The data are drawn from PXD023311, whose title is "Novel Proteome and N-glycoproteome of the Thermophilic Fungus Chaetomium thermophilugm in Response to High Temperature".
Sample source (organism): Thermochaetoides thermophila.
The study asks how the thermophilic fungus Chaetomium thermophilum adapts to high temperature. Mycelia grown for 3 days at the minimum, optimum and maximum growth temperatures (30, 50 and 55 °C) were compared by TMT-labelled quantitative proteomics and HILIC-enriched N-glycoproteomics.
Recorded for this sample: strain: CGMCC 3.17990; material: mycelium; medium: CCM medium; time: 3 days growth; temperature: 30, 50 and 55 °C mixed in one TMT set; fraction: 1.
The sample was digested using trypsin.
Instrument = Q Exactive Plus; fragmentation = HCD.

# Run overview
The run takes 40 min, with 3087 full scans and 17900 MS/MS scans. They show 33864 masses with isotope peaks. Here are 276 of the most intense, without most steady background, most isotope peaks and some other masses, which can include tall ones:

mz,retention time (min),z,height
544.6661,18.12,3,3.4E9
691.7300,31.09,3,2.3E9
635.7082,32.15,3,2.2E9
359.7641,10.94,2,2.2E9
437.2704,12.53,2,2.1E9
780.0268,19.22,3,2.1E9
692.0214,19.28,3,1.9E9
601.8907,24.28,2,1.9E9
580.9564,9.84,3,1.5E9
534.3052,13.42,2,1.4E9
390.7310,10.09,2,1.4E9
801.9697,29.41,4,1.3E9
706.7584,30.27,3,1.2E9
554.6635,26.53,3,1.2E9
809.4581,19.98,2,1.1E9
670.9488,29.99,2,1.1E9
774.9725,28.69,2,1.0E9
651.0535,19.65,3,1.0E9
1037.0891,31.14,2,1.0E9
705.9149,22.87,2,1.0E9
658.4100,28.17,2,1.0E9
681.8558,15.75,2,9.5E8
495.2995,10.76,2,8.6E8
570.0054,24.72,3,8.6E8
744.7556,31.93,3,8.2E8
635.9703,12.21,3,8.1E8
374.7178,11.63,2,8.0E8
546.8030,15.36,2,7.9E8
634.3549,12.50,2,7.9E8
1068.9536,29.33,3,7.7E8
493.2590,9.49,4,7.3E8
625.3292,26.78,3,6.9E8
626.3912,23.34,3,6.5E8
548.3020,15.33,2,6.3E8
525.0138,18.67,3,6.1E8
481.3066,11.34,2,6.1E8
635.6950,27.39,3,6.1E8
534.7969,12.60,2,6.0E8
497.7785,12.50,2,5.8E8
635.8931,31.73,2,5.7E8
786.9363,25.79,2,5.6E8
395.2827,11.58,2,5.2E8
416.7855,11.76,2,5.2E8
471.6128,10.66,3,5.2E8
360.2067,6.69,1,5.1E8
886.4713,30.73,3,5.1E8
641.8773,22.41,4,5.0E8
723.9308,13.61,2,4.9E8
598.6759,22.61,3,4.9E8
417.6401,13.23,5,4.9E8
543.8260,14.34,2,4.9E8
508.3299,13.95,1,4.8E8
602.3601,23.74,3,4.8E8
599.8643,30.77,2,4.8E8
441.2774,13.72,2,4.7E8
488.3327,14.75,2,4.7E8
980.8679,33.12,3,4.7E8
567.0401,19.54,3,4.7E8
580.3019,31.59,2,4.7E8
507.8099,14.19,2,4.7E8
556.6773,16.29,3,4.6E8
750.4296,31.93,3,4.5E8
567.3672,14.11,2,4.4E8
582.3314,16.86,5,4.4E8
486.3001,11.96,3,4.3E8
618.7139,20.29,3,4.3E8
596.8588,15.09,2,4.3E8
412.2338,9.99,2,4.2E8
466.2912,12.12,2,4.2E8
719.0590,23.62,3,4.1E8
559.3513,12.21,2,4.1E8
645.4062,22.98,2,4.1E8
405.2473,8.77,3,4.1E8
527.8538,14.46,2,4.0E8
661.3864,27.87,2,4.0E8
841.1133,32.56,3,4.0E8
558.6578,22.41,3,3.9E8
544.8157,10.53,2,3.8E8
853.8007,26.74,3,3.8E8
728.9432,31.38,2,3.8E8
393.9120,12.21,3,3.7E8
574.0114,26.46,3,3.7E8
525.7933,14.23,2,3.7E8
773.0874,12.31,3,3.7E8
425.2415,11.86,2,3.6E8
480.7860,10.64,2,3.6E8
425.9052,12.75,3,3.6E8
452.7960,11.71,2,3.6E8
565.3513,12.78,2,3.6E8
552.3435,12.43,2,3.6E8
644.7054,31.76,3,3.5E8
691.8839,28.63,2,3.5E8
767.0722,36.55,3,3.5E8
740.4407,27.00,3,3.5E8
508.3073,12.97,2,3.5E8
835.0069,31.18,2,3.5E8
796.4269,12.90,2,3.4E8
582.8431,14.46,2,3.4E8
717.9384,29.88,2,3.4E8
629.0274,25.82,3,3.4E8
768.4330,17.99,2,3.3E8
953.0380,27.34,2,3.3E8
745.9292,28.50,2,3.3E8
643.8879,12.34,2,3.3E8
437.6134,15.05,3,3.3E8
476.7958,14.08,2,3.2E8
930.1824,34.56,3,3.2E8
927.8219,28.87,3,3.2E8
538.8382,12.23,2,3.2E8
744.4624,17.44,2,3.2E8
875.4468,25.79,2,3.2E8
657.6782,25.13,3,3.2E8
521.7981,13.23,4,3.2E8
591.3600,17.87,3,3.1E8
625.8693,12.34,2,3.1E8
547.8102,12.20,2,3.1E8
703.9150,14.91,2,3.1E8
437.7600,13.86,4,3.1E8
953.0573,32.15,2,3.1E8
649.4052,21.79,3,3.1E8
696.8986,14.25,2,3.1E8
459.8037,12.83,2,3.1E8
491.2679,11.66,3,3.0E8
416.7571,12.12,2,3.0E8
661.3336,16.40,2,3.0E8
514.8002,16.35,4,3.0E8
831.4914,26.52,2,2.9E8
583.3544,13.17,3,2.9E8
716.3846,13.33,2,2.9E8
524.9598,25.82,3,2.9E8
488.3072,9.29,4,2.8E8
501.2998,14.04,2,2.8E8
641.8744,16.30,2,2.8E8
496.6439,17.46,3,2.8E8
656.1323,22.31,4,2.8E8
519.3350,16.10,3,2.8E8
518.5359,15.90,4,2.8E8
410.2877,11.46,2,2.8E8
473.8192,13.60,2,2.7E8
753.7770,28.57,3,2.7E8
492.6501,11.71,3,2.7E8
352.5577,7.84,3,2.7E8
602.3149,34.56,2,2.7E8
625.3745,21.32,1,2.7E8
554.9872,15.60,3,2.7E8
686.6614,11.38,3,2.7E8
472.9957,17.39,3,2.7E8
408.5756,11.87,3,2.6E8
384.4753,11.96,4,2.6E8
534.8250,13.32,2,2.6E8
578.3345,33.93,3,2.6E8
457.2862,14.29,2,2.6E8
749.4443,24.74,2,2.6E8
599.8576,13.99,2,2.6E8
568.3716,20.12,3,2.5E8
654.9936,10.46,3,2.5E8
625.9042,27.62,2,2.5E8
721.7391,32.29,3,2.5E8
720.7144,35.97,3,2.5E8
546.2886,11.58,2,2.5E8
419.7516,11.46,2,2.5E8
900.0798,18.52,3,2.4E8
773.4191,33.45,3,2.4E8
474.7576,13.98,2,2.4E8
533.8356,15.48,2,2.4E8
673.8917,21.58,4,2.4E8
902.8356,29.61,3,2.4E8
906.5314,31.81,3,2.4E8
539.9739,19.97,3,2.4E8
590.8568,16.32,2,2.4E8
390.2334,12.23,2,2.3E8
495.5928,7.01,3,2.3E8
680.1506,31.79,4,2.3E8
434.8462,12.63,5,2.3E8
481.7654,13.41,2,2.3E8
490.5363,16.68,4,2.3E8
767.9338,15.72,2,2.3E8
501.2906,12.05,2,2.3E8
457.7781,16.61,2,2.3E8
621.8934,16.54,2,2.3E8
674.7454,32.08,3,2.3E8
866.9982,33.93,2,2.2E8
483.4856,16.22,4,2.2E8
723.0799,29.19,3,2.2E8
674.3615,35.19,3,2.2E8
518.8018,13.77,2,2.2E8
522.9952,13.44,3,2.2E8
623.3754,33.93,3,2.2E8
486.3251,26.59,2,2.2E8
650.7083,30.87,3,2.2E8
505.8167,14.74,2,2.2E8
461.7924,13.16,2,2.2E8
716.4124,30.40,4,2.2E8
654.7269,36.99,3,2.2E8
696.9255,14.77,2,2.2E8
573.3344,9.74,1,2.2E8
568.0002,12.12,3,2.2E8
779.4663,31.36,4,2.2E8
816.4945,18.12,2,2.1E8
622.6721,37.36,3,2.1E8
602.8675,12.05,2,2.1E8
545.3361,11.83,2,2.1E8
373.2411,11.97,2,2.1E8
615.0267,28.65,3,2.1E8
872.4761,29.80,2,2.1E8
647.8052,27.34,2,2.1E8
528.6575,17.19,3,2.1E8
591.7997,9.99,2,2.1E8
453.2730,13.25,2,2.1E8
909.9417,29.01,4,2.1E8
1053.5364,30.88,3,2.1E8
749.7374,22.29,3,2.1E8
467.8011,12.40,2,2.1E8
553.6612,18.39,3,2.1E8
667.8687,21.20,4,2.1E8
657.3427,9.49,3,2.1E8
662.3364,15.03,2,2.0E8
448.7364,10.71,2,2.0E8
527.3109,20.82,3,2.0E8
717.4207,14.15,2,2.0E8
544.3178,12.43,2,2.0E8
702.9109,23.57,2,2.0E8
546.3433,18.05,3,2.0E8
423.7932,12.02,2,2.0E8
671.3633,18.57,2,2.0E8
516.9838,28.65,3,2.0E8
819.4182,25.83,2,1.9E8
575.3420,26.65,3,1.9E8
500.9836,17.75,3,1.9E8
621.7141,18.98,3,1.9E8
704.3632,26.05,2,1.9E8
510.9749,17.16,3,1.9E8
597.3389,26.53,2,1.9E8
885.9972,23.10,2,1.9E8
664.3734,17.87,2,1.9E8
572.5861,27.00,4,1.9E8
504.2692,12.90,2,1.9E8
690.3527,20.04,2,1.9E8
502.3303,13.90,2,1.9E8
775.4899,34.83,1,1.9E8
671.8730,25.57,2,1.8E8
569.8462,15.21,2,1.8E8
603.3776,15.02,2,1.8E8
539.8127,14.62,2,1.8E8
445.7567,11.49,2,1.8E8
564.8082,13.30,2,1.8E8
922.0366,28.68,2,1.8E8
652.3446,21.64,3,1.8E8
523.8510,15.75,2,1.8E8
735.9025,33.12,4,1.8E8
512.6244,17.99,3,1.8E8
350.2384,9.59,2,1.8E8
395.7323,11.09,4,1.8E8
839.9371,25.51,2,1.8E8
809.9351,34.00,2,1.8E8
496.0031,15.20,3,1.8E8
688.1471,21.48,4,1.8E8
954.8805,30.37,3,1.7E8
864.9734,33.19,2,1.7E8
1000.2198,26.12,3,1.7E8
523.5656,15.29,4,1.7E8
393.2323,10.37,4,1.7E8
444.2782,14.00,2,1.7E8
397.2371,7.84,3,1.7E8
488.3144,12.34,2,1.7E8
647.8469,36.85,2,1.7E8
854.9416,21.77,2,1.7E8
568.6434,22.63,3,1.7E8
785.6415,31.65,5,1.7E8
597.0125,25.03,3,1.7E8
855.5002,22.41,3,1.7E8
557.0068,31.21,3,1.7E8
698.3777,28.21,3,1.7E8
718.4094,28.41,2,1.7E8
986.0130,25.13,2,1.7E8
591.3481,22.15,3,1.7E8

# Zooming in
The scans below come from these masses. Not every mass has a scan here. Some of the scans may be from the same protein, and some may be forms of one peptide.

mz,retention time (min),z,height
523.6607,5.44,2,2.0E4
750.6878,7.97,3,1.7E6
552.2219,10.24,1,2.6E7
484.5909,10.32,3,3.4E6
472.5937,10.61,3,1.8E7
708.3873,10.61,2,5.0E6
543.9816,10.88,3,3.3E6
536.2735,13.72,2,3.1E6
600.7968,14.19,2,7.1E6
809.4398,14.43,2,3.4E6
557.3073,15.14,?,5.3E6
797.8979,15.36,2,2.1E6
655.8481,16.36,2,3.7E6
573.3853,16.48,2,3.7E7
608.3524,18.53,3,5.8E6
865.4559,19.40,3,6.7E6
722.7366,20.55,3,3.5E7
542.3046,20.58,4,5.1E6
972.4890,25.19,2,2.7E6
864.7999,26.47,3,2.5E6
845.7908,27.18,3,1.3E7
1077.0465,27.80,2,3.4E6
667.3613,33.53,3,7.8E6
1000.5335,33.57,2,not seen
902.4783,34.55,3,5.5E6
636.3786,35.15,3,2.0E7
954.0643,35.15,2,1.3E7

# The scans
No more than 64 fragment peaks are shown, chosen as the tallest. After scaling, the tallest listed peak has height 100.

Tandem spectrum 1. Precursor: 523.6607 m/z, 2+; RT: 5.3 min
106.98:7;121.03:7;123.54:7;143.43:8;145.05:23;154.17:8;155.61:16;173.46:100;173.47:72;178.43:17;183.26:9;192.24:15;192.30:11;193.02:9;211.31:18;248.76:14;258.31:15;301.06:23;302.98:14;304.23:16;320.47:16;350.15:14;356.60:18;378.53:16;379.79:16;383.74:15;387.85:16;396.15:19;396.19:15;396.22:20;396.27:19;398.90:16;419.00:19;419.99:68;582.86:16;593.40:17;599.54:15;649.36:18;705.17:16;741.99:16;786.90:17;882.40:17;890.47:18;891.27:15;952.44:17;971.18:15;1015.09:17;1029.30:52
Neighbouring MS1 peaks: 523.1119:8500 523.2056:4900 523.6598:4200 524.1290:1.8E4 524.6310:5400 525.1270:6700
Rank 1: no confident match

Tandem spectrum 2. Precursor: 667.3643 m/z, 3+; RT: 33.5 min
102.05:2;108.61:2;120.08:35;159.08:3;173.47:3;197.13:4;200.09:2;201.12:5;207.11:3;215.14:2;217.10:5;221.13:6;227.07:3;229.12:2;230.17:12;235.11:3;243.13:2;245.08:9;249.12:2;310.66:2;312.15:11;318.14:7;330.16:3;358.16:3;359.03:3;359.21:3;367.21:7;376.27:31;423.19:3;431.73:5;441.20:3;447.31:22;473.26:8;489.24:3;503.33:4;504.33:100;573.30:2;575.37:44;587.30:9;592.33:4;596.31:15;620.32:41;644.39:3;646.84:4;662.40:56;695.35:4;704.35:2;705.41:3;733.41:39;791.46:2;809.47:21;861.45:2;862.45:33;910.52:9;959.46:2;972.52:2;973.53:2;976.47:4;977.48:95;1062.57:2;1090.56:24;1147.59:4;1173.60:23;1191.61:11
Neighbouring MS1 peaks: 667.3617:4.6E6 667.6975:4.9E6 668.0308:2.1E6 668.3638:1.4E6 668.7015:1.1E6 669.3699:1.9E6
Rank 1: [+229.1629]-ENFLEDLTFSAGAK[+229.1629] - 0.99
Source protein: DENN domain-containing protein (CTHT_0008730, G0S048, Chaetomium thermophilum)
Peak annotations:
y3 504.33
b6 977.48
y5 662.40
y4 575.37
b3 620.32
b4 733.41
F immonium 120.08
b5 862.45
y1 376.27
b7 1090.56
b8-H2O 1173.60
y2 447.31
y6 809.47
tag ion 230.17
b8 1191.61
int. DLT-H2O 312.15
y7 910.52
int. ED 245.08
b2 473.26
int. TF-CO 221.13
int. DL-CO 201.12
int. FS-H2O 217.10
a3 592.33
int. LT-H2O 197.13
int. DLT 330.16
int. LED 358.16
int. ED-H2O 227.07
y5-H2O 644.39
b1 359.21
int. SA 159.08
int. FS 235.11
int. FS-CO 207.11
a4 705.41
int. TF 249.12
int. LT 215.14
b6-H2O 959.46
int. LE 243.13
y6-H2O 791.46
a7 1062.57
E immonium 102.05
int. DL 229.12

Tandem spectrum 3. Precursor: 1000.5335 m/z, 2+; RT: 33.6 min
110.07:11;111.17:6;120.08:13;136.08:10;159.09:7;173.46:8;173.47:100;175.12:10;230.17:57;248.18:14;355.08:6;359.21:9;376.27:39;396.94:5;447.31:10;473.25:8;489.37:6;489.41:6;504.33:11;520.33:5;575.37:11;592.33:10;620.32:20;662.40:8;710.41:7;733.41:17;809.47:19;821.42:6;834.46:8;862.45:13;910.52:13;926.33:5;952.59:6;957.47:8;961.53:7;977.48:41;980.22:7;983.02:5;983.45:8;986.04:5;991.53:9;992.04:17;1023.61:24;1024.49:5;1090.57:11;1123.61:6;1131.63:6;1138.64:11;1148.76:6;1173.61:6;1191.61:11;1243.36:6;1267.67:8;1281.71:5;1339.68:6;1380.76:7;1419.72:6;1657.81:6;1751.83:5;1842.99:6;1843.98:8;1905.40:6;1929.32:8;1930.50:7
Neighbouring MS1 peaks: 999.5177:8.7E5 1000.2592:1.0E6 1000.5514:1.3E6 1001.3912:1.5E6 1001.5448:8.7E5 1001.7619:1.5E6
The same neutral mass as scan 2, at another charge and at about the same time. The peaks in common include scan 2's b8, y1, y2, y3, y4, y5, y6 and y7.
Rank 1: [+229.1629]-ENFLEDLTFSAGAK[+229.1629] - 0.90
Source protein: DENN domain-containing protein (CTHT_0008730, G0S048, Chaetomium thermophilum)
Peak annotations:
tag ion 230.17
b6 977.48
y1 376.27
y8 1023.61
b3 620.32
y6 809.47
b4 733.41
precursor-NH3(2+) 992.04
b5 862.45
F immonium 120.08
y7 910.52
y3 504.33
y9 1138.64
y4 575.37
b8 1191.61
b7 1090.57
a3 592.33
y2 447.31
precursor-H2O(2+) 991.53
b1 359.21
a5 834.46
b2 473.25
y5 662.40
y10 1267.67
y11 1380.76
b8-H2O 1173.61

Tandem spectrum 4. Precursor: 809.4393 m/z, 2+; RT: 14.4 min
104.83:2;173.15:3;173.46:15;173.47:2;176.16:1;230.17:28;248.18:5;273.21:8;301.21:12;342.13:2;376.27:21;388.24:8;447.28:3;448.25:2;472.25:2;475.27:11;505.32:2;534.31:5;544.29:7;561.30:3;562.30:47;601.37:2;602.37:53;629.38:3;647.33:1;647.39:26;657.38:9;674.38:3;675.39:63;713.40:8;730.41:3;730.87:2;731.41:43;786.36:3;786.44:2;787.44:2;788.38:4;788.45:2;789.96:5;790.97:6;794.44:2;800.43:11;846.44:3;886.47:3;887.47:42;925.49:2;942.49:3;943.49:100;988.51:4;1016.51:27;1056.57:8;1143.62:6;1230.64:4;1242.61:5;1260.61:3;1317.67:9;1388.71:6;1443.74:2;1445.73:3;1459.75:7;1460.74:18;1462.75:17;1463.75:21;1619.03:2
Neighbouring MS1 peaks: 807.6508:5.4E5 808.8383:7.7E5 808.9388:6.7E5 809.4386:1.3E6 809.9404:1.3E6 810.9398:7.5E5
Rank 1: [+229.1629]-ASSSIPDEPEK[+229.1629] - 0.99
Source protein: MIF4G domain-containing protein (CTHT_0071550, G0SFP0, Chaetomium thermophilum)
Peak annotations:
y6 943.49
b5 675.39
y3 602.37
b4 562.30
y4 731.41
b7 887.47
tag ion 230.17
b8 1016.51
a5 647.39
y1 376.27
b1 301.21
precursor-H2O(2+) 800.43
b3 475.27
y10 1317.67
b5-H2O 657.38
y7 1056.57
y4-H2O 713.40
b2 388.24
a1 273.21
b4-H2O 544.29
y8 1143.62
b10 1242.61
a4 534.31
a8 988.51
y9 1230.64
y5 846.44
a3 447.28
y2 505.32
y6-H2O 925.49
int. PDE 342.13
y6(2+) 472.25

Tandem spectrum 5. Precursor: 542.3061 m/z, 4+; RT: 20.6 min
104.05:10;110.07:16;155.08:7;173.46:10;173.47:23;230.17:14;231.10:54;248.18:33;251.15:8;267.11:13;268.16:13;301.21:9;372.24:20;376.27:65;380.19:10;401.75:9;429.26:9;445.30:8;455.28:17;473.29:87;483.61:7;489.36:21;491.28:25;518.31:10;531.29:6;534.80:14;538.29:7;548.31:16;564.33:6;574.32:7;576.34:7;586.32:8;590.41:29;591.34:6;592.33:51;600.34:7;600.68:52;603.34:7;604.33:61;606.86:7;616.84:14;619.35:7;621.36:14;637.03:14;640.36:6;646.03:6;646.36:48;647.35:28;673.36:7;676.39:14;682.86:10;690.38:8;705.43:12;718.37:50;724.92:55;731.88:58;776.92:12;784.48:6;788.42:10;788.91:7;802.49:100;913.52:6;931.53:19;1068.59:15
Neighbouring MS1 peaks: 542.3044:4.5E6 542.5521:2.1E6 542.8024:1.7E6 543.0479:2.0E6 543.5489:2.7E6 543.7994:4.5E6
Rank 1: [+229.1629]-AATMNPGILHEPDTIK[+229.1629] - 0.99
Source protein: Exportin-1 C-terminal domain-containing protein (CTHT_0002400, G0RZB7, Chaetomium thermophilum)
Peak annotations:
y5 802.49
b3 473.29
y1 376.27
b4 604.33
y11(2+) 724.92
b5 718.37
y3 590.41
int. PGILHE 647.35
y2 489.36
b2 372.24
y6 931.53
b3-H2O 455.28
H immonium 110.07
y7 1068.59
y10(2+) 676.39
y7(2+) 534.80
tag ion 230.17
int. PGI 268.16
int. HE 267.11
y4 705.43
b11(2+) 682.86
int. PGILH 518.31
int. LHE 380.19
M immonium 104.05
y5(2+) 401.75
b1 301.21
int. LH 251.15
a5 690.38
a3 445.30
b4-H2O 586.32
a4 576.34
int. PG 155.08
y11(3+) 483.61
y8(2+) 591.34
y6-H2O 913.52
y5-H2O 784.48

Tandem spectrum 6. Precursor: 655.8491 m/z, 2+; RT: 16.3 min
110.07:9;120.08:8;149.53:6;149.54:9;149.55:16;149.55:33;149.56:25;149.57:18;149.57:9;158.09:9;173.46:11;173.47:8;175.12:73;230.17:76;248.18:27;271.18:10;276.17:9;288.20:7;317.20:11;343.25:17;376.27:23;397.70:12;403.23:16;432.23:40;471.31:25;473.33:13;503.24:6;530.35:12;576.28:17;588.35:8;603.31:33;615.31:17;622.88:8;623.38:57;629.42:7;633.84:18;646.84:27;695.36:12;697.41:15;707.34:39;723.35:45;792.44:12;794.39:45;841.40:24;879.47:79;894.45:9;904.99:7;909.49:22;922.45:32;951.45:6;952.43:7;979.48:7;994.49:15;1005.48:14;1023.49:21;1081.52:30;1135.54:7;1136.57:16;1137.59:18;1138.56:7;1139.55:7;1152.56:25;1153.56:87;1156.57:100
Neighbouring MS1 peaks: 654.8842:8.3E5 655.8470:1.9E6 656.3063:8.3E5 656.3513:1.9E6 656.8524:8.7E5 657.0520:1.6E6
Rank 1: [+229.1629]-SDSGFAQTLR - 0.99
Source protein: DENN domain-containing protein (CTHT_0008730, G0S048, Chaetomium thermophilum)
Peak annotations:
y8 879.47
tag ion 230.17
y1 175.12
b6 794.39
b5 723.35
b2 432.23
b7 922.45
precursor-H2O(2+) 646.84
b8 1023.49
b4 576.28
b9 1136.57
y9 994.49
b8-H2O 1005.48
a5 695.36
y7 792.44
b1 317.20
y2-NH3 271.18
y1-NH3 158.09
a7 894.45
y5 588.35
F immonium 120.08
y2 288.20

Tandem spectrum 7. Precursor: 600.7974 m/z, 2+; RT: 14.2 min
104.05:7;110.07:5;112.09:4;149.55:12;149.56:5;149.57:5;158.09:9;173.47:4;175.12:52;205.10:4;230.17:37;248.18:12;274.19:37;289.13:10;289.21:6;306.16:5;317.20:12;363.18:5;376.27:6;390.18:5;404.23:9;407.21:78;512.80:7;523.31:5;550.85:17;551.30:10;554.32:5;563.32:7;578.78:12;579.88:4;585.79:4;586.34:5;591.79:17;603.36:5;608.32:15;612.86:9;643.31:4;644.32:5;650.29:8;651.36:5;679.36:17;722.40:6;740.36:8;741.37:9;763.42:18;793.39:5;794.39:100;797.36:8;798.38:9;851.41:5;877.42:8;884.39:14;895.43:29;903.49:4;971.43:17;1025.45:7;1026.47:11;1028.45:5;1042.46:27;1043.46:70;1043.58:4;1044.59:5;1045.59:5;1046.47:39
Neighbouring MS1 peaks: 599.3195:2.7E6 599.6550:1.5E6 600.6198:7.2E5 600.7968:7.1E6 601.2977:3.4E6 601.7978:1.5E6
Rank 1: [+229.1629]-SSFGADTMR - 0.99
Source protein: J domain-containing protein (CTHT_0065710, G0SGB3, Chaetomium thermophilum)
Peak annotations:
b6 794.39
y3 407.21
y1 175.12
tag ion 230.17
b7 895.43
b5 679.36
precursor-H2O(2+) 591.79
b4 608.32
y8 884.39
b1 317.20
b8 1026.47
b3 551.30
y2-NH3 289.13
b2 404.23
y1-NH3 158.09
y6 650.29
y7 797.36
b7-H2O 877.42
M immonium 104.05
a1 289.21
y2 306.16
a3 523.31
y3-NH3 390.18
a5 651.36
R-NH3 immonium 112.09

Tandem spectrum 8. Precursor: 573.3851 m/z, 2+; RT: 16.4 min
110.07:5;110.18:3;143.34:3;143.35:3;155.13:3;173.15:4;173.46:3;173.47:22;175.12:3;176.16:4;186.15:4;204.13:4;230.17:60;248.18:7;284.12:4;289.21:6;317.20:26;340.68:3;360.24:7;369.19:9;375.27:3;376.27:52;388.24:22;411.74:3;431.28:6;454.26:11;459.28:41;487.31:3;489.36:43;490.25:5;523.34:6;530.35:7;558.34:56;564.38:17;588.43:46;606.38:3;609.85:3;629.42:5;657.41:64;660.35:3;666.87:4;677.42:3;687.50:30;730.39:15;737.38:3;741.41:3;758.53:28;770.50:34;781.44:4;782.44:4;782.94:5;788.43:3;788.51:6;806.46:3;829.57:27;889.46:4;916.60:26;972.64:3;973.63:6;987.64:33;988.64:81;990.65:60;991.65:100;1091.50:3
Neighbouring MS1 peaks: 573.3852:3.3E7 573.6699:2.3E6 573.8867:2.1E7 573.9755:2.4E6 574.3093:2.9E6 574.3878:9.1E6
Rank 1: [+229.1629]-SAAVVIK[+229.1629] - 0.99
Source protein: MIF4G domain-containing protein (CTHT_0071550, G0SFP0, Chaetomium thermophilum)
Peak annotations:
b5 657.41
tag ion 230.17
b4 558.34
y1 376.27
y3 588.43
y2 489.36
b3 459.28
b6 770.50
y4 687.50
y5 758.53
y6 829.57
b1 317.20
b2 388.24
precursor-H2O(2+) 564.38
a4 530.35
a2 360.24
a1 289.21
a3 431.28
a5 629.42

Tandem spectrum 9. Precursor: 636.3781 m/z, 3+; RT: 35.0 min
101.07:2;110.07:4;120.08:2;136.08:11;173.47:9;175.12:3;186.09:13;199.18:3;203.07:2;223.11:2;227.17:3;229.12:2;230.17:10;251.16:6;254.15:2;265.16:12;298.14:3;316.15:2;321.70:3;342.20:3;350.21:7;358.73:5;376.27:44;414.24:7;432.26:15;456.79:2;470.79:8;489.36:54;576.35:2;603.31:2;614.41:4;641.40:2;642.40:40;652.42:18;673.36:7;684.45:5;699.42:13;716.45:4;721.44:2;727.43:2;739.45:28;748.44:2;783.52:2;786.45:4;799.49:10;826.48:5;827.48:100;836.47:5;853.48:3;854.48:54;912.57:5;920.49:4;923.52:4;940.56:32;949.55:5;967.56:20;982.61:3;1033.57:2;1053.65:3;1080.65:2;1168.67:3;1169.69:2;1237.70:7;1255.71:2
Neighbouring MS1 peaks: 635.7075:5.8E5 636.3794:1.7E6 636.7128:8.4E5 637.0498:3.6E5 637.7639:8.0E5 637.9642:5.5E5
Rank 1: [+229.1629]-TTPIGQIIDSYLK[+229.1629] - 0.99
Source protein: Thymidylate kinase (CTHT_0050470, G0SD19, Chaetomium thermophilum)
Peak annotations:
b6 827.48
y5 854.48
y2 489.36
y1 376.27
b4 642.40
b7 940.56
y4 739.45
y6 967.56
y3 652.42
b2 432.26
b5 699.42
int. GQ 186.09
Y immonium 136.08
a6 799.49
tag ion 230.17
b10-H2O 1237.70
y5-H2O 836.47
y6-H2O 949.55
a7 912.57
a4 614.41
int. IDS-H2O 298.14
int. IID 342.20
int. II-CO 199.18
b8 1053.65
int. II 227.17
b9 1168.67
y7 1080.65
Q immonium 101.07
int. ID 229.12
b10 1255.71
y4-H2O 721.44
int. IDS 316.15
int. DS 203.07

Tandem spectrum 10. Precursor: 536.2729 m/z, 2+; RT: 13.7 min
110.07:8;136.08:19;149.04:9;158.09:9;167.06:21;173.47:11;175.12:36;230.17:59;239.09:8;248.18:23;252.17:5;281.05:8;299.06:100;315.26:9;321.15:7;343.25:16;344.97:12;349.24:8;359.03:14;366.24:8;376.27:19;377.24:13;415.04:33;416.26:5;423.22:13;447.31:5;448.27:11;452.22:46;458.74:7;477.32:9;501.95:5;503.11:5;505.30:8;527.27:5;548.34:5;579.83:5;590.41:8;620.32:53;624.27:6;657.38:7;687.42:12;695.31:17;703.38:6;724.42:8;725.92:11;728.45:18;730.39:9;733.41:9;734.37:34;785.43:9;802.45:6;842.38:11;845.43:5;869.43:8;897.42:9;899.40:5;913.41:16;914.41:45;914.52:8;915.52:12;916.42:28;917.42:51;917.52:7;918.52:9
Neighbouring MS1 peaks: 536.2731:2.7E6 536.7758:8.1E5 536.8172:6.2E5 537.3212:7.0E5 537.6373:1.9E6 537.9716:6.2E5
Rank 1: [+229.1629]-FAGDNYR - 0.99
Source protein: DENN domain-containing protein (CTHT_0008730, G0S048, Chaetomium thermophilum)
Peak annotations:
tag ion 230.17
b4 620.32
y3 452.22
y1 175.12
b5 734.37
Y immonium 136.08
y6 695.31
b1 377.24
b2 448.27
b6 897.42
y1-NH3 158.09
b3 505.30
a1 349.24
a6 869.43
y2-NH3 321.15
y5 624.27
precursor-H2O(2+) 527.27
Further peaks fit a co-eluting peptide: [+229.1629]-IGQEAGLR, charge 2, m/z 536.82; its peaks: y4 416.26, b4 657.38, y7 730.39, b6 785.43

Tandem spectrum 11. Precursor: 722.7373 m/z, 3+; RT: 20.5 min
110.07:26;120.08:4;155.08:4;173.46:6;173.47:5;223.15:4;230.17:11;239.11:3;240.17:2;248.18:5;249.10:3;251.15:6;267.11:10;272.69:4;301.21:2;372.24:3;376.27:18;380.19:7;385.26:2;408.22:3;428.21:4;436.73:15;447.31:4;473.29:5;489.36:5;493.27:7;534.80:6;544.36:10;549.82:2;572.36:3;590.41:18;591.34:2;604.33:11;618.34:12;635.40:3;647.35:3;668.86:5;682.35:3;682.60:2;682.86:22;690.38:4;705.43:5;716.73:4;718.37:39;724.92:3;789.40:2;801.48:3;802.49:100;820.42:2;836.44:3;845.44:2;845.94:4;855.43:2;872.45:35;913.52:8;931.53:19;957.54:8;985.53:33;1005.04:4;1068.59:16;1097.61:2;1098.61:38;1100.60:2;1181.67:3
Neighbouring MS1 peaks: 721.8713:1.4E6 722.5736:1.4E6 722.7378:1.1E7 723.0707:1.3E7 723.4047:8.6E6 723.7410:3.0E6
The same neutral mass as scan 5, at another charge and at about the same time. The peaks in common include scan 5's y3, y4, y5, y6, y7, y7(2+), y8(2+) and y11(2+).
Rank 1: [+229.1629]-AATMNPGILHEPDTIK[+229.1629] - 0.99
Source protein: Exportin-1 C-terminal domain-containing protein (CTHT_0002400, G0RZB7, Chaetomium thermophilum)
Peak annotations:
y5 802.49
b5 718.37
b9 1098.61
b7 872.45
b8 985.53
H immonium 110.07
b11(2+) 682.86
y6 931.53
y3 590.41
y1 376.27
y7 1068.59
b10(2+) 618.34
b4 604.33
tag ion 230.17
int. HE 267.11
a8 957.54
y6-H2O 913.52
int. LHE 380.19
int. LH 251.15
y7(2+) 534.80
y2 489.36
y4 705.43
b3 473.29
precursor-H2O(3+) 716.73
int. LH-CO 223.15
a5 690.38
int. PG 155.08
int. PGILHE 647.35
int. HE-H2O 249.10
int. HE-CO 239.11
y8 1181.67
y11(2+) 724.92
b2 372.24
b1 301.21
y8(2+) 591.34

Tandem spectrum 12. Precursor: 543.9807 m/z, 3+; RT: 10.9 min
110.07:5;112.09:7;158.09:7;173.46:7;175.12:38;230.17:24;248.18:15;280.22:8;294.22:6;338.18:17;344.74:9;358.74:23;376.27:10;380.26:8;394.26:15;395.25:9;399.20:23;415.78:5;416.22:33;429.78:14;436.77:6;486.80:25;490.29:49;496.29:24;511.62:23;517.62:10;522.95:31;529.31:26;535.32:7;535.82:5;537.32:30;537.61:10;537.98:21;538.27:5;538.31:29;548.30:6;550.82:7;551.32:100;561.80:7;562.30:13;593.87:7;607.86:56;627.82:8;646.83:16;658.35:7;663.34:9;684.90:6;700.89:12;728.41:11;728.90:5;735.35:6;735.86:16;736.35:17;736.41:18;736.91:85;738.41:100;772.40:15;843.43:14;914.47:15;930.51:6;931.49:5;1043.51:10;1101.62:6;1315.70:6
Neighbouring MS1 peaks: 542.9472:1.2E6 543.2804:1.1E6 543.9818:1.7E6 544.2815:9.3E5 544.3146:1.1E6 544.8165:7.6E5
Rank 1: [+229.1629]-K[+229.1629]EAANELPGSR - 0.99
Source protein: DENN domain-containing protein (CTHT_0008730, G0S048, Chaetomium thermophilum)
Peak annotations:
b6(2+) 551.32
b7(2+) 607.86
y1 175.12
y4 416.22
precursor-H2O(3+) iso1 538.31
y5 529.31
b5(2+) 486.80
tag ion 230.17
y4-NH3 399.20
b2(2+) 358.74
precursor-H2O(3+) 537.98
y9 914.47
b3(2+) 394.26
y7 772.40
y8 843.43
b4(2+) 429.78
b10(2+) 728.41
y10 1043.51
y6 658.35
y1-NH3 158.09
R-NH3 immonium 112.09
b9(2+) 684.90
b1(2+) 294.22
b6 1101.62

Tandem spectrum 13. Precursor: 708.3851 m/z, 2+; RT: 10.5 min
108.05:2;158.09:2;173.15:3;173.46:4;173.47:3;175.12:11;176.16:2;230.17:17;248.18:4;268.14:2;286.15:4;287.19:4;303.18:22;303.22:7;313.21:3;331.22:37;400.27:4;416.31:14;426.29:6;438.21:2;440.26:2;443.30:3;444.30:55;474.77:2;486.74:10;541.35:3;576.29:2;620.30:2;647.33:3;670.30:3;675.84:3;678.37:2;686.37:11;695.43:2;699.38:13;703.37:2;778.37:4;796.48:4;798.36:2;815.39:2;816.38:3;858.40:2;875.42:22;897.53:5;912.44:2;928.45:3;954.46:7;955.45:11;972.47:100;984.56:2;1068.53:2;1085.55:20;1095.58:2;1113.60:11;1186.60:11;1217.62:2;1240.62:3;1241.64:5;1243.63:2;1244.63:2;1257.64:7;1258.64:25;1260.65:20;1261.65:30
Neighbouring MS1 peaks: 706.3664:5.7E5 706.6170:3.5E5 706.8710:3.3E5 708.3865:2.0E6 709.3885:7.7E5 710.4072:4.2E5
Rank 1: [+229.1629]-TLPPGTTSEQR - 0.99
Source protein: MIF4G domain-containing protein (CTHT_0071550, G0SFP0, Chaetomium thermophilum)
Peak annotations:
y9 972.47
b2 444.30
b1 331.22
y8 875.42
y2 303.18
y10 1085.55
tag ion 230.17
a2 416.31
precursor-H2O(2+) 699.38
y1 175.12
b9 1113.60
y9-NH3 955.45
y9(2+) 486.74
y9-H2O 954.46
a1 303.22
b2-H2O 426.29
b7 897.53
y2-NH3 286.15
b6 796.48
y7 778.37
b3 541.35
b8 984.56
y8(2+) 438.21
y1-NH3 158.09
y8-NH3 858.40
y5 620.30
b5 695.43
y10-NH3 1068.53
b9-H2O 1095.58

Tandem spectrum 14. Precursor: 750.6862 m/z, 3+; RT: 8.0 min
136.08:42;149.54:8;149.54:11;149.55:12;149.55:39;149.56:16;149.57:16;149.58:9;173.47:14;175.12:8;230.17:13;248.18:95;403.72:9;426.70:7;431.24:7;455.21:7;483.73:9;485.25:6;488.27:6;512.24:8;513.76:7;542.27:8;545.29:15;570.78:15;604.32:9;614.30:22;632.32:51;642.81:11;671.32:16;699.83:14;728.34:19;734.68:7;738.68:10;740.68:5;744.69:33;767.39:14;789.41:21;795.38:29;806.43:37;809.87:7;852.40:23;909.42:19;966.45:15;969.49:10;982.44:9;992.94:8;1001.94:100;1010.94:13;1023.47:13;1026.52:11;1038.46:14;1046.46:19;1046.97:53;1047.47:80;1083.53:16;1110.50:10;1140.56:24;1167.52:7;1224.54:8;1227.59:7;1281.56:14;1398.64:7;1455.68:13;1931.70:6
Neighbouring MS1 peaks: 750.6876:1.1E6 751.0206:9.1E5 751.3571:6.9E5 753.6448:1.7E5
Rank 1: unknown

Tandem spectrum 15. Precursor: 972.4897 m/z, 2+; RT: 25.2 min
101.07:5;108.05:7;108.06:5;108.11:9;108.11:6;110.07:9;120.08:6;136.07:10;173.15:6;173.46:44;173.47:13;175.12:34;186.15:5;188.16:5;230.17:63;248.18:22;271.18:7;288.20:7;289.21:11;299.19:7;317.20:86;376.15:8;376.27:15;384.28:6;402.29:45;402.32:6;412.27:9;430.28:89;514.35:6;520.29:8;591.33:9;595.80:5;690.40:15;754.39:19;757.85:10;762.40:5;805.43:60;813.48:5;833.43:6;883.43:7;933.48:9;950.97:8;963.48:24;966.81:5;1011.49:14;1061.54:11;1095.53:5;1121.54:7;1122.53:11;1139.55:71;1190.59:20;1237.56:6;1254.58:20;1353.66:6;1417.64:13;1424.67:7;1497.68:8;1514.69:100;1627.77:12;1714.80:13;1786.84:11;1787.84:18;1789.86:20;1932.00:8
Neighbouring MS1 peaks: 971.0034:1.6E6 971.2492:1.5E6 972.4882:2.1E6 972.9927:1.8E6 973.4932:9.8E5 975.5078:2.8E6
Rank 1: [+229.1629]-SLPYDQQEYATMLR - 0.99
Source protein: DENN domain-containing protein (CTHT_0008730, G0S048, Chaetomium thermophilum)
Peak annotations:
y12 1514.69
b2 430.28
b1 317.20
y9 1139.55
tag ion 230.17
b5 805.43
a2 402.29
y1 175.12
precursor-H2O(2+) 963.48
b8 1190.59
y10 1254.58
y6 754.39
b4 690.40
y8 1011.49
y11 1417.64
y13 1627.77
y9-NH3 1122.53
a1 289.21
b7 1061.54
Y immonium 136.07
y12(2+) 757.85
b2-H2O 412.27
b6 933.48
y5 591.33
y4 520.29
int. PYD 376.15
y12-NH3 1497.68
y9-H2O 1121.54
y7 883.43
y2 288.20
y2-NH3 271.18
b10 1424.67
y10-NH3 1237.56
b9 1353.66
Q immonium 101.07

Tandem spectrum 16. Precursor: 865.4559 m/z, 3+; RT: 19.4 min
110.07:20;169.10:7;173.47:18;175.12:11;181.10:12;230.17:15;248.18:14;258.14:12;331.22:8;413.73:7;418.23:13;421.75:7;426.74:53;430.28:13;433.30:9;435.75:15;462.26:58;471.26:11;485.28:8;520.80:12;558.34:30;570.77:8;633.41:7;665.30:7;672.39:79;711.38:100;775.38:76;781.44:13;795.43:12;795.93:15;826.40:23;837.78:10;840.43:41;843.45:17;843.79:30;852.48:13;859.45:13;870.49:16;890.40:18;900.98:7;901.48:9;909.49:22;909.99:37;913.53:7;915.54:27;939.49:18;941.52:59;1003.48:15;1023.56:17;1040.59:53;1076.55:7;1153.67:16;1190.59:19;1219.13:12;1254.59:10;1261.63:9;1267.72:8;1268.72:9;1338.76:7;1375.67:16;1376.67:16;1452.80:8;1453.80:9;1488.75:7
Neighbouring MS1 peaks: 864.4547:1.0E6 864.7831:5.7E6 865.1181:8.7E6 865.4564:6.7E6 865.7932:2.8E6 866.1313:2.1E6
Rank 1: [+229.1629]-TVQNPTAVINAGGHLDPEM[+15.9949]VQR at M+2 - 0.99
Source protein: MIF4G domain-containing protein (CTHT_0071550, G0SFP0, Chaetomium thermophilum)
Peak annotations:
y6-CH4SO 711.38
b4 672.39
y6 775.38
b7 941.52
b8 1040.59
b16(2+) iso1 909.99
b3 558.34
y7-CH4SO 826.40
b16(2+) 909.49
H immonium 110.07
y11-CH4SO 1190.59
y7 890.40
y8-CH4SO 939.49
b15-NH3(2+) 843.45
y13-CH4SO iso1 1376.67
b9 1153.67
y13-CH4SO 1375.67
b6 870.49
tag ion 230.17
b14(2+) iso1 795.93
y8 1003.48
b2 430.28
b6-H2O 852.48
b14(2+) 795.43
y1 175.12
y11 1254.59
y12-CH4SO 1261.63
b10 iso1 1268.72
b13 iso1 1453.80
b16-NH3(2+) iso1 901.48
b1 331.22
y4-CH4SO 485.28
b13 1452.80
b10 1267.72
y9(2+) 570.77
b16-NH3(2+) 900.98
y14-CH4SO 1488.75
b11 1338.76
y9-CH4SO 1076.55
a7 913.53

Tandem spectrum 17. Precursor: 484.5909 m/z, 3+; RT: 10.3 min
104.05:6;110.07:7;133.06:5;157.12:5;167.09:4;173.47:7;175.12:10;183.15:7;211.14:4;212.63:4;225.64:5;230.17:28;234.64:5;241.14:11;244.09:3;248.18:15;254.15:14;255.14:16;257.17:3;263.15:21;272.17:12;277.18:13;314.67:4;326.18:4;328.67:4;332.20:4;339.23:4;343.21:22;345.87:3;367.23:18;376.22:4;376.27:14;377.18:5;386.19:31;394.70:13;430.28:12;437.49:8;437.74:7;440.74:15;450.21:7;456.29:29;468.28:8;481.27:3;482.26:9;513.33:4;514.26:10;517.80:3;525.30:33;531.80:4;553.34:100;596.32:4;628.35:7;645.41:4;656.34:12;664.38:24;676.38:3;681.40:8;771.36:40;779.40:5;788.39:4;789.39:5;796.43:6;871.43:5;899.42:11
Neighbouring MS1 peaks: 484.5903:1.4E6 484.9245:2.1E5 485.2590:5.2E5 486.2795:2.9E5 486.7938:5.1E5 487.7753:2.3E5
Rank 1: [+229.1629]-HTGMDQPLAPR - 0.99
Source protein: MIF4G domain-containing protein (CTHT_0071550, G0SFP0, Chaetomium thermophilum)
Peak annotations:
y5 553.34
b5 771.36
b3 525.30
b5(2+) 386.19
y4 456.29
tag ion 230.17
y6-NH3 664.38
y3 343.21
b3(2+) 263.15
b1 367.23
y2-NH3 255.14
b3-H2O(2+) 254.15
y5(2+) 277.18
y2 272.17
b4 656.34
b6 899.42
y1 175.12
b2 468.28
y6 681.40
a4 628.35
H immonium 110.07
int. PL-CO 183.15
b6(2+) 450.21
M immonium 104.05
y7 796.43
b2(2+) 234.64
b5-H2O(2+) 377.18
b2-H2O(2+) 225.64
y7-NH3 779.40
a6 871.43
int. PL 211.14
y3-NH3 326.18
a1 339.23
b4(2+) 328.67
int. DQ 244.09

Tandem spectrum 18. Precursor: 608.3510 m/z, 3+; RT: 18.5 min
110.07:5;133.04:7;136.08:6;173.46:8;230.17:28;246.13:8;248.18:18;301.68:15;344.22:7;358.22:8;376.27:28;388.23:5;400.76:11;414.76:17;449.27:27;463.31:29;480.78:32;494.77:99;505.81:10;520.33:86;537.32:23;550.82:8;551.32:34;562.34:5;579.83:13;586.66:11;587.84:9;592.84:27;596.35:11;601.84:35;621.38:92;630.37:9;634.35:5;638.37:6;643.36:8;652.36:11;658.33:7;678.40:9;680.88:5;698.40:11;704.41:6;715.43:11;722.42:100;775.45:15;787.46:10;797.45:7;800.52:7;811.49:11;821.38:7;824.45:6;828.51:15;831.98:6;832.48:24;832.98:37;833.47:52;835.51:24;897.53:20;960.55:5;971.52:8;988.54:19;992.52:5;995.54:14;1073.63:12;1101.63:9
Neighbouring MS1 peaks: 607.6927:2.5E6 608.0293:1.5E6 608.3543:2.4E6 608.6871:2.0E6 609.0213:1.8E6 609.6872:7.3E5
Rank 1: [+229.1629]-RSELIC[+57.0215]ITTGSK[+229.1629] - 0.99
Source protein: DNA repair protein RAD51 homolog (CTHT_0009770, G0S0E8, Chaetomium thermophilum)
Peak annotations:
y5 722.42
b6(2+) 494.77
y4 621.38
y3 520.33
b8(2+) 601.84
b7(2+) 551.32
y2 463.31
tag ion 230.17
y1 376.27
b8-H2O(2+) 592.84
y6 835.51
b6 988.54
b5(2+) 414.76
b5 828.51
b3(2+) 301.68
y7 995.54
a7 1073.63
b4 715.43
b5-NH3 811.49
b9(2+) 652.36
b4-NH3 698.40
b7 1101.63
b9-H2O(2+) 643.36
b6-NH3 971.52
b4(2+) 358.22
C(cam) immonium 133.04
a5 800.52
y5-H2O 704.41
a6 960.55
b10(2+) 680.88

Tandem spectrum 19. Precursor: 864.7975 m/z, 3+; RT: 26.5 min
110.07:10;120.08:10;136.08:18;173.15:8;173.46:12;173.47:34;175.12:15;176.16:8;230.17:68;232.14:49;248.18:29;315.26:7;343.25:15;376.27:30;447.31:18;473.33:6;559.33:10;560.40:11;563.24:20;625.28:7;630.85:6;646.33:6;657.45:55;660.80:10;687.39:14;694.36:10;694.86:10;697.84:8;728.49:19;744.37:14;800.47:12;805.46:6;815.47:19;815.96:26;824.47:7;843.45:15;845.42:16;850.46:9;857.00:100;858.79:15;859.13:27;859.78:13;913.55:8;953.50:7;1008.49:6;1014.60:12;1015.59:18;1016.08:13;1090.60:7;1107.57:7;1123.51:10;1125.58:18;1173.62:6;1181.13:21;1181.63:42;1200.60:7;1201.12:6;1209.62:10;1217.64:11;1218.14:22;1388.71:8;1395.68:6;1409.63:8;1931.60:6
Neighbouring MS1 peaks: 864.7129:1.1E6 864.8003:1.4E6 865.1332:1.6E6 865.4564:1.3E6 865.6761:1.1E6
Rank 1: [+229.1629]-ISEQILTIASQSK[+229.1629]D[+57.0215]ESDGR - 0.70
Source protein: MIF4G domain-containing protein (CTHT_0071550, G0SFP0, Chaetomium thermophilum), if the peptide is right
Peak annotations:
tag ion 230.17
y2 232.14
b17(2+) iso1 1181.63
precursor-NH3(3+) 859.13
b17(2+) 1181.13
y5 563.24
y18(2+) 1125.58
b14(2+) 1015.59
precursor-H2O(3+) 858.79
y1 175.12
b1 343.25
b4 687.39
b7 1014.60
b5 800.47
b3 559.33
b6 913.55
y10(2+) 697.84
y15(2+) 953.50
a1 315.26
b18-NH3(2+) 1201.12

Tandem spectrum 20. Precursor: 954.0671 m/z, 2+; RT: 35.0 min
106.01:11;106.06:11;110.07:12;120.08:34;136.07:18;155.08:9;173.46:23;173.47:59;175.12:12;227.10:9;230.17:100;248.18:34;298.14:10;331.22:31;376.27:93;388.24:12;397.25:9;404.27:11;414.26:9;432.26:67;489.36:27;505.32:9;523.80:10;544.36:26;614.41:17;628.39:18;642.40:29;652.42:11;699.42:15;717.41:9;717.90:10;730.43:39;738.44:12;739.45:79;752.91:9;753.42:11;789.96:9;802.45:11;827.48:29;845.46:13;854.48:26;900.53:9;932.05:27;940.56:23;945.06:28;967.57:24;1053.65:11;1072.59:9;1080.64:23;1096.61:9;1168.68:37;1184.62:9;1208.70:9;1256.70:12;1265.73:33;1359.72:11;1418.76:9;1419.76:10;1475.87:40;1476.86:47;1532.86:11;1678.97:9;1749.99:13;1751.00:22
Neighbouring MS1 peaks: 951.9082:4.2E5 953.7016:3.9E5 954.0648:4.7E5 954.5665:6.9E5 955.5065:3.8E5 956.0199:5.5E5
The same neutral mass as scan 9, in a different charge state and at about the same time. Recurring here: that scan's b9, y1, y2, y3, y4, y5, y6 and y7.
Rank 1: [+229.1629]-TTPIGQIIDSYLK[+229.1629] - 0.99
Source protein: Thymidylate kinase (CTHT_0050470, G0SD19, Chaetomium thermophilum)
Peak annotations:
tag ion 230.17
y1 376.27
y4 739.45
b2 432.26
y11 iso1 1476.86
y11 1475.87
b9 1168.68
y9 1265.73
b1 331.22
b6 827.48
b4 642.40
precursor-H2O(2+) 945.06
y2 489.36
y5 854.48
y6 967.57
y7 1080.64
b7 940.56
Y immonium 136.07
a4 614.41
b5 699.42
y11(2+) 738.44
a2 404.27
y3 652.42
b8 1053.65
b11 iso1 1419.76
b2-H2O 414.26
y8 1208.70
b11 1418.76

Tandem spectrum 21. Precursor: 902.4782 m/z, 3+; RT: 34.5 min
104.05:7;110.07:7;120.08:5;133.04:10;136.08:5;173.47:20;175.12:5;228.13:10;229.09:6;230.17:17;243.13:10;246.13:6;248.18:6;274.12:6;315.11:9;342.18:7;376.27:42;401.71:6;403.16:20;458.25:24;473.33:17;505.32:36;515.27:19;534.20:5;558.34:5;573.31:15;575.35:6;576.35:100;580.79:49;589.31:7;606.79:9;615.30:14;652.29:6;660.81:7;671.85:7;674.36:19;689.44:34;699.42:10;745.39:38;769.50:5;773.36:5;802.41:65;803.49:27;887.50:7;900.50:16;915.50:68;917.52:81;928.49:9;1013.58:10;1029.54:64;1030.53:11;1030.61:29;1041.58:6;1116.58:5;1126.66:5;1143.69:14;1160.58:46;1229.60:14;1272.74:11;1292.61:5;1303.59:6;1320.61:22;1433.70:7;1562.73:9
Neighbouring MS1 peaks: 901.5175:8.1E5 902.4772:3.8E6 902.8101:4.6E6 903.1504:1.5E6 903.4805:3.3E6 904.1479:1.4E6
Rank 1: [+229.1629]-DVETAGLNMC[+57.0215]LELINNIAEK[+229.1629] - 0.99
Source protein: Exportin-1 C-terminal domain-containing protein (CTHT_0002400, G0RZB7, Chaetomium thermophilum)
Peak annotations:
y3 576.35
y6 917.52
b7 915.50
b6 802.41
b8 1029.54
b9 1160.58
y1 376.27
b5 745.39
y2 505.32
y4 689.44
y7 1030.61
y5 803.49
b10 1320.61
int. C[+57.0215]LE 403.16
b4 674.36
tag ion 230.17
y6-NH3 900.50
b3 573.31
y8 1143.69
y9 1272.74
int. LE 243.13
y7-NH3 1013.58
int. LN 228.13
C(cam) immonium 133.04
b12 1562.73
M immonium 104.05
int. INN 342.18
b11 1433.70
a7 887.50
int. C[+57.0215]L 274.12
int. NN 229.09
b10-NH3 1303.59
int. C[+57.0215]L-CO 246.13
y3-H2O 558.34
int. MC[+57.0215]LE 534.20
y8-NH3 1126.66
a10 1292.61

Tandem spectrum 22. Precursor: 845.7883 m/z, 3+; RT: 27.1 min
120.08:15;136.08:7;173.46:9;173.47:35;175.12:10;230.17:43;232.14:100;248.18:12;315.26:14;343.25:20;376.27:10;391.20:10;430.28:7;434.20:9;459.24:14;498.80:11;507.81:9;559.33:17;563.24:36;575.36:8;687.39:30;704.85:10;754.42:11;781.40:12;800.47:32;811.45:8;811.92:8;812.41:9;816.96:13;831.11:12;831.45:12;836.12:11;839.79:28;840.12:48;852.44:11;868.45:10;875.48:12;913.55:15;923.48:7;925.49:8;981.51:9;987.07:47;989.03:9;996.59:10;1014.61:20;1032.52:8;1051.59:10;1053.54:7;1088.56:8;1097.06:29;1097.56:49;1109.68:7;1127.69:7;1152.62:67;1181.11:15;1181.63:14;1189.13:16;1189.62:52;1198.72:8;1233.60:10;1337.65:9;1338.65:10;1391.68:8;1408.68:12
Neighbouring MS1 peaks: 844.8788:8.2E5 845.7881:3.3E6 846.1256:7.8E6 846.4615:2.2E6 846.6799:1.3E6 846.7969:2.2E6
Rank 1: [+229.1629]-ISEQILTIASQSK[+229.1629]DESDGR - 0.99
Source protein: MIF4G domain-containing protein (CTHT_0071550, G0SFP0, Chaetomium thermophilum)
Peak annotations:
y2 232.14
b17(2+) 1152.62
y18(2+) iso1 1097.56
precursor-NH3(3+) 840.12
b14(2+) 987.07
tag ion 230.17
y5 563.24
b5 800.47
b4 687.39
y18(2+) 1097.06
precursor-H2O(3+) 839.79
b1 343.25
b7 1014.61
b3 559.33
b6 913.55
a1 315.26
y11 1408.68
b15(2+) 1051.59
b7-H2O 996.59
y11(2+) 704.85
y10 iso1 1338.65
y14(2+) 868.45
y1 175.12
y10 1337.65
y16(2+) 989.03
y13(2+) iso1 812.41
y4 434.20
y13(2+) 811.92
b9 1198.72
y17(2+) 1053.54
b2 430.28
b8 1127.69
b8-H2O 1109.68

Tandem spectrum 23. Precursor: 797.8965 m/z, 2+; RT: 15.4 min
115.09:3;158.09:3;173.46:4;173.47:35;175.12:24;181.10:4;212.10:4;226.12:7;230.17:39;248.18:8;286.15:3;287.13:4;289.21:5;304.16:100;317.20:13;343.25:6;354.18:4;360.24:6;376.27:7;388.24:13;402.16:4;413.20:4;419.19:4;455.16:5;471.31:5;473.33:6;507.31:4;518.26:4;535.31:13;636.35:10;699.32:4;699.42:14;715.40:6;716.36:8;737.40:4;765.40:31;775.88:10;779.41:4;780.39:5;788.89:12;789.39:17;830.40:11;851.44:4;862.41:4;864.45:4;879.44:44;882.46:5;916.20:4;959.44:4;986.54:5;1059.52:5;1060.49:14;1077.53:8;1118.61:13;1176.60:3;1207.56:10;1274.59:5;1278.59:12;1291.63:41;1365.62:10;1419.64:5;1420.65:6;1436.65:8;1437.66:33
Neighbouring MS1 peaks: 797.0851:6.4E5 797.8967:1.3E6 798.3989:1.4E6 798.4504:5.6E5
Rank 1: [+229.1629]-SAFTENPTVDER - 0.99
Source protein: DNA polymerase V-like protein (CTHT_0059310, G0SD85, Chaetomium thermophilum)
Peak annotations:
y2 304.16
b6 879.44
b10 1291.63
tag ion 230.17
b5 765.40
y1 175.12
precursor-NH3(2+) 789.39
y9 1060.49
b1 317.20
b3 535.31
b2 388.24
precursor-H2O(2+) 788.89
y11 1278.59
y7 830.40
y10 1207.56
b4 636.35
y6 716.36
b8 1077.53
a2 360.24
a1 289.21
b8-H2O 1059.52
y8 959.44
y3-NH3 402.16
y6-NH3 699.32
int. PTVD 413.20
y2-NH3 287.13
a5 737.40
a6 851.44
b6-NH3 862.41
int. NP 212.10
a3 507.31
y4 518.26
y3 419.19
b9 1176.60
y2-H2O 286.15
y1-NH3 158.09

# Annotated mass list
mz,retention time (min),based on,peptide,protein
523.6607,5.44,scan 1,unknown,-
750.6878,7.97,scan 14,unknown,-
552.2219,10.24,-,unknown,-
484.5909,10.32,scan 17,[+229.1629]-HTGMDQPLAPR,MIF4G domain-containing protein (G0SFP0)
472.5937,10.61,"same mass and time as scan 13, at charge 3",[+229.1629]-TLPPGTTSEQR,MIF4G domain-containing protein (G0SFP0)
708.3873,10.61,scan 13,[+229.1629]-TLPPGTTSEQR,MIF4G domain-containing protein (G0SFP0)
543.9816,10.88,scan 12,[+229.1629]-K[+229.1629]EAANELPGSR,DENN domain-containing protein (G0S048)
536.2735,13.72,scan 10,[+229.1629]-FAGDNYR,DENN domain-containing protein (G0S048)
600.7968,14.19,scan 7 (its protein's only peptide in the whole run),[+229.1629]-SSFGADTMR,J domain-containing protein (G0SGB3) (rests on one peptide)
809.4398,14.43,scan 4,[+229.1629]-ASSSIPDEPEK[+229.1629],MIF4G domain-containing protein (G0SFP0)
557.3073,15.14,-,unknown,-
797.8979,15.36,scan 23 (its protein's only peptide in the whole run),[+229.1629]-SAFTENPTVDER,DNA polymerase V-like protein (G0SD85) (rests on one peptide)
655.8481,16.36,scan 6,[+229.1629]-SDSGFAQTLR,DENN domain-containing protein (G0S048)
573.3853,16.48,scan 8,[+229.1629]-SAAVVIK[+229.1629],MIF4G domain-containing protein (G0SFP0)
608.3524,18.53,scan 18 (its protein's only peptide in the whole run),[+229.1629]-RSELIC[+57.0215]ITTGSK[+229.1629],DNA repair protein RAD51 homolog (G0S0E8) (rests on one peptide)
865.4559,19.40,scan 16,[+229.1629]-TVQNPTAVINAGGHLDPEM[+15.9949]VQR at M+2,MIF4G domain-containing protein (G0SFP0)
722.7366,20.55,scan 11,[+229.1629]-AATMNPGILHEPDTIK[+229.1629],Exportin-1 C-terminal domain-containing protein (G0RZB7)
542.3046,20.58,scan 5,[+229.1629]-AATMNPGILHEPDTIK[+229.1629],Exportin-1 C-terminal domain-containing protein (G0RZB7)
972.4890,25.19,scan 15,[+229.1629]-SLPYDQQEYATMLR,DENN domain-containing protein (G0S048)
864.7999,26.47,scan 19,[+229.1629]-ISEQILTIASQSK[+229.1629]D[+57.0215]ESDGR (uncertain),"MIF4G domain-containing protein (G0SFP0), if the peptide is right"
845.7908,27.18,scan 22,[+229.1629]-ISEQILTIASQSK[+229.1629]DESDGR,MIF4G domain-containing protein (G0SFP0)
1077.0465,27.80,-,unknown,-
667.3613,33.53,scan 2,[+229.1629]-ENFLEDLTFSAGAK[+229.1629],DENN domain-containing protein (G0S048)
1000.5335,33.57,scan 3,[+229.1629]-ENFLEDLTFSAGAK[+229.1629],DENN domain-containing protein (G0S048)
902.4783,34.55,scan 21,[+229.1629]-DVETAGLNMC[+57.0215]LELINNIAEK[+229.1629],Exportin-1 C-terminal domain-containing protein (G0RZB7)
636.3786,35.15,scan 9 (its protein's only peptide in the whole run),[+229.1629]-TTPIGQIIDSYLK[+229.1629],Thymidylate kinase (G0SD19) (rests on one peptide)
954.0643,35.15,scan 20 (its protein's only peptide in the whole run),[+229.1629]-TTPIGQIIDSYLK[+229.1629],Thymidylate kinase (G0SD19) (rests on one peptide)

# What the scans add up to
- Scans 2, 3, 6, 10, 12 and 15: 5 peptides of DENN domain-containing protein (CTHT_0008730, G0S048, Chaetomium thermophilum). These scans cover residues 153-166, 519-529, 774-783, 978-991 and 1095-1101 of its 1156 residues.
- Scans 4, 8, 13, 16, 17 and 22: 6 peptides of MIF4G domain-containing protein (CTHT_0071550, G0SFP0, Chaetomium thermophilum). These scans cover residues 370-380, 565-571, 916-926, 1070-1080, 1173-1194 and 1211-1229 of its 1608 residues. Scan 19 may belong here too.
- Scans 5, 11 and 21: 2 peptides of Exportin-1 C-terminal domain-containing protein (CTHT_0002400, G0RZB7, Chaetomium thermophilum). These scans cover residues 634-649 and 851-870 of its 1043 residues.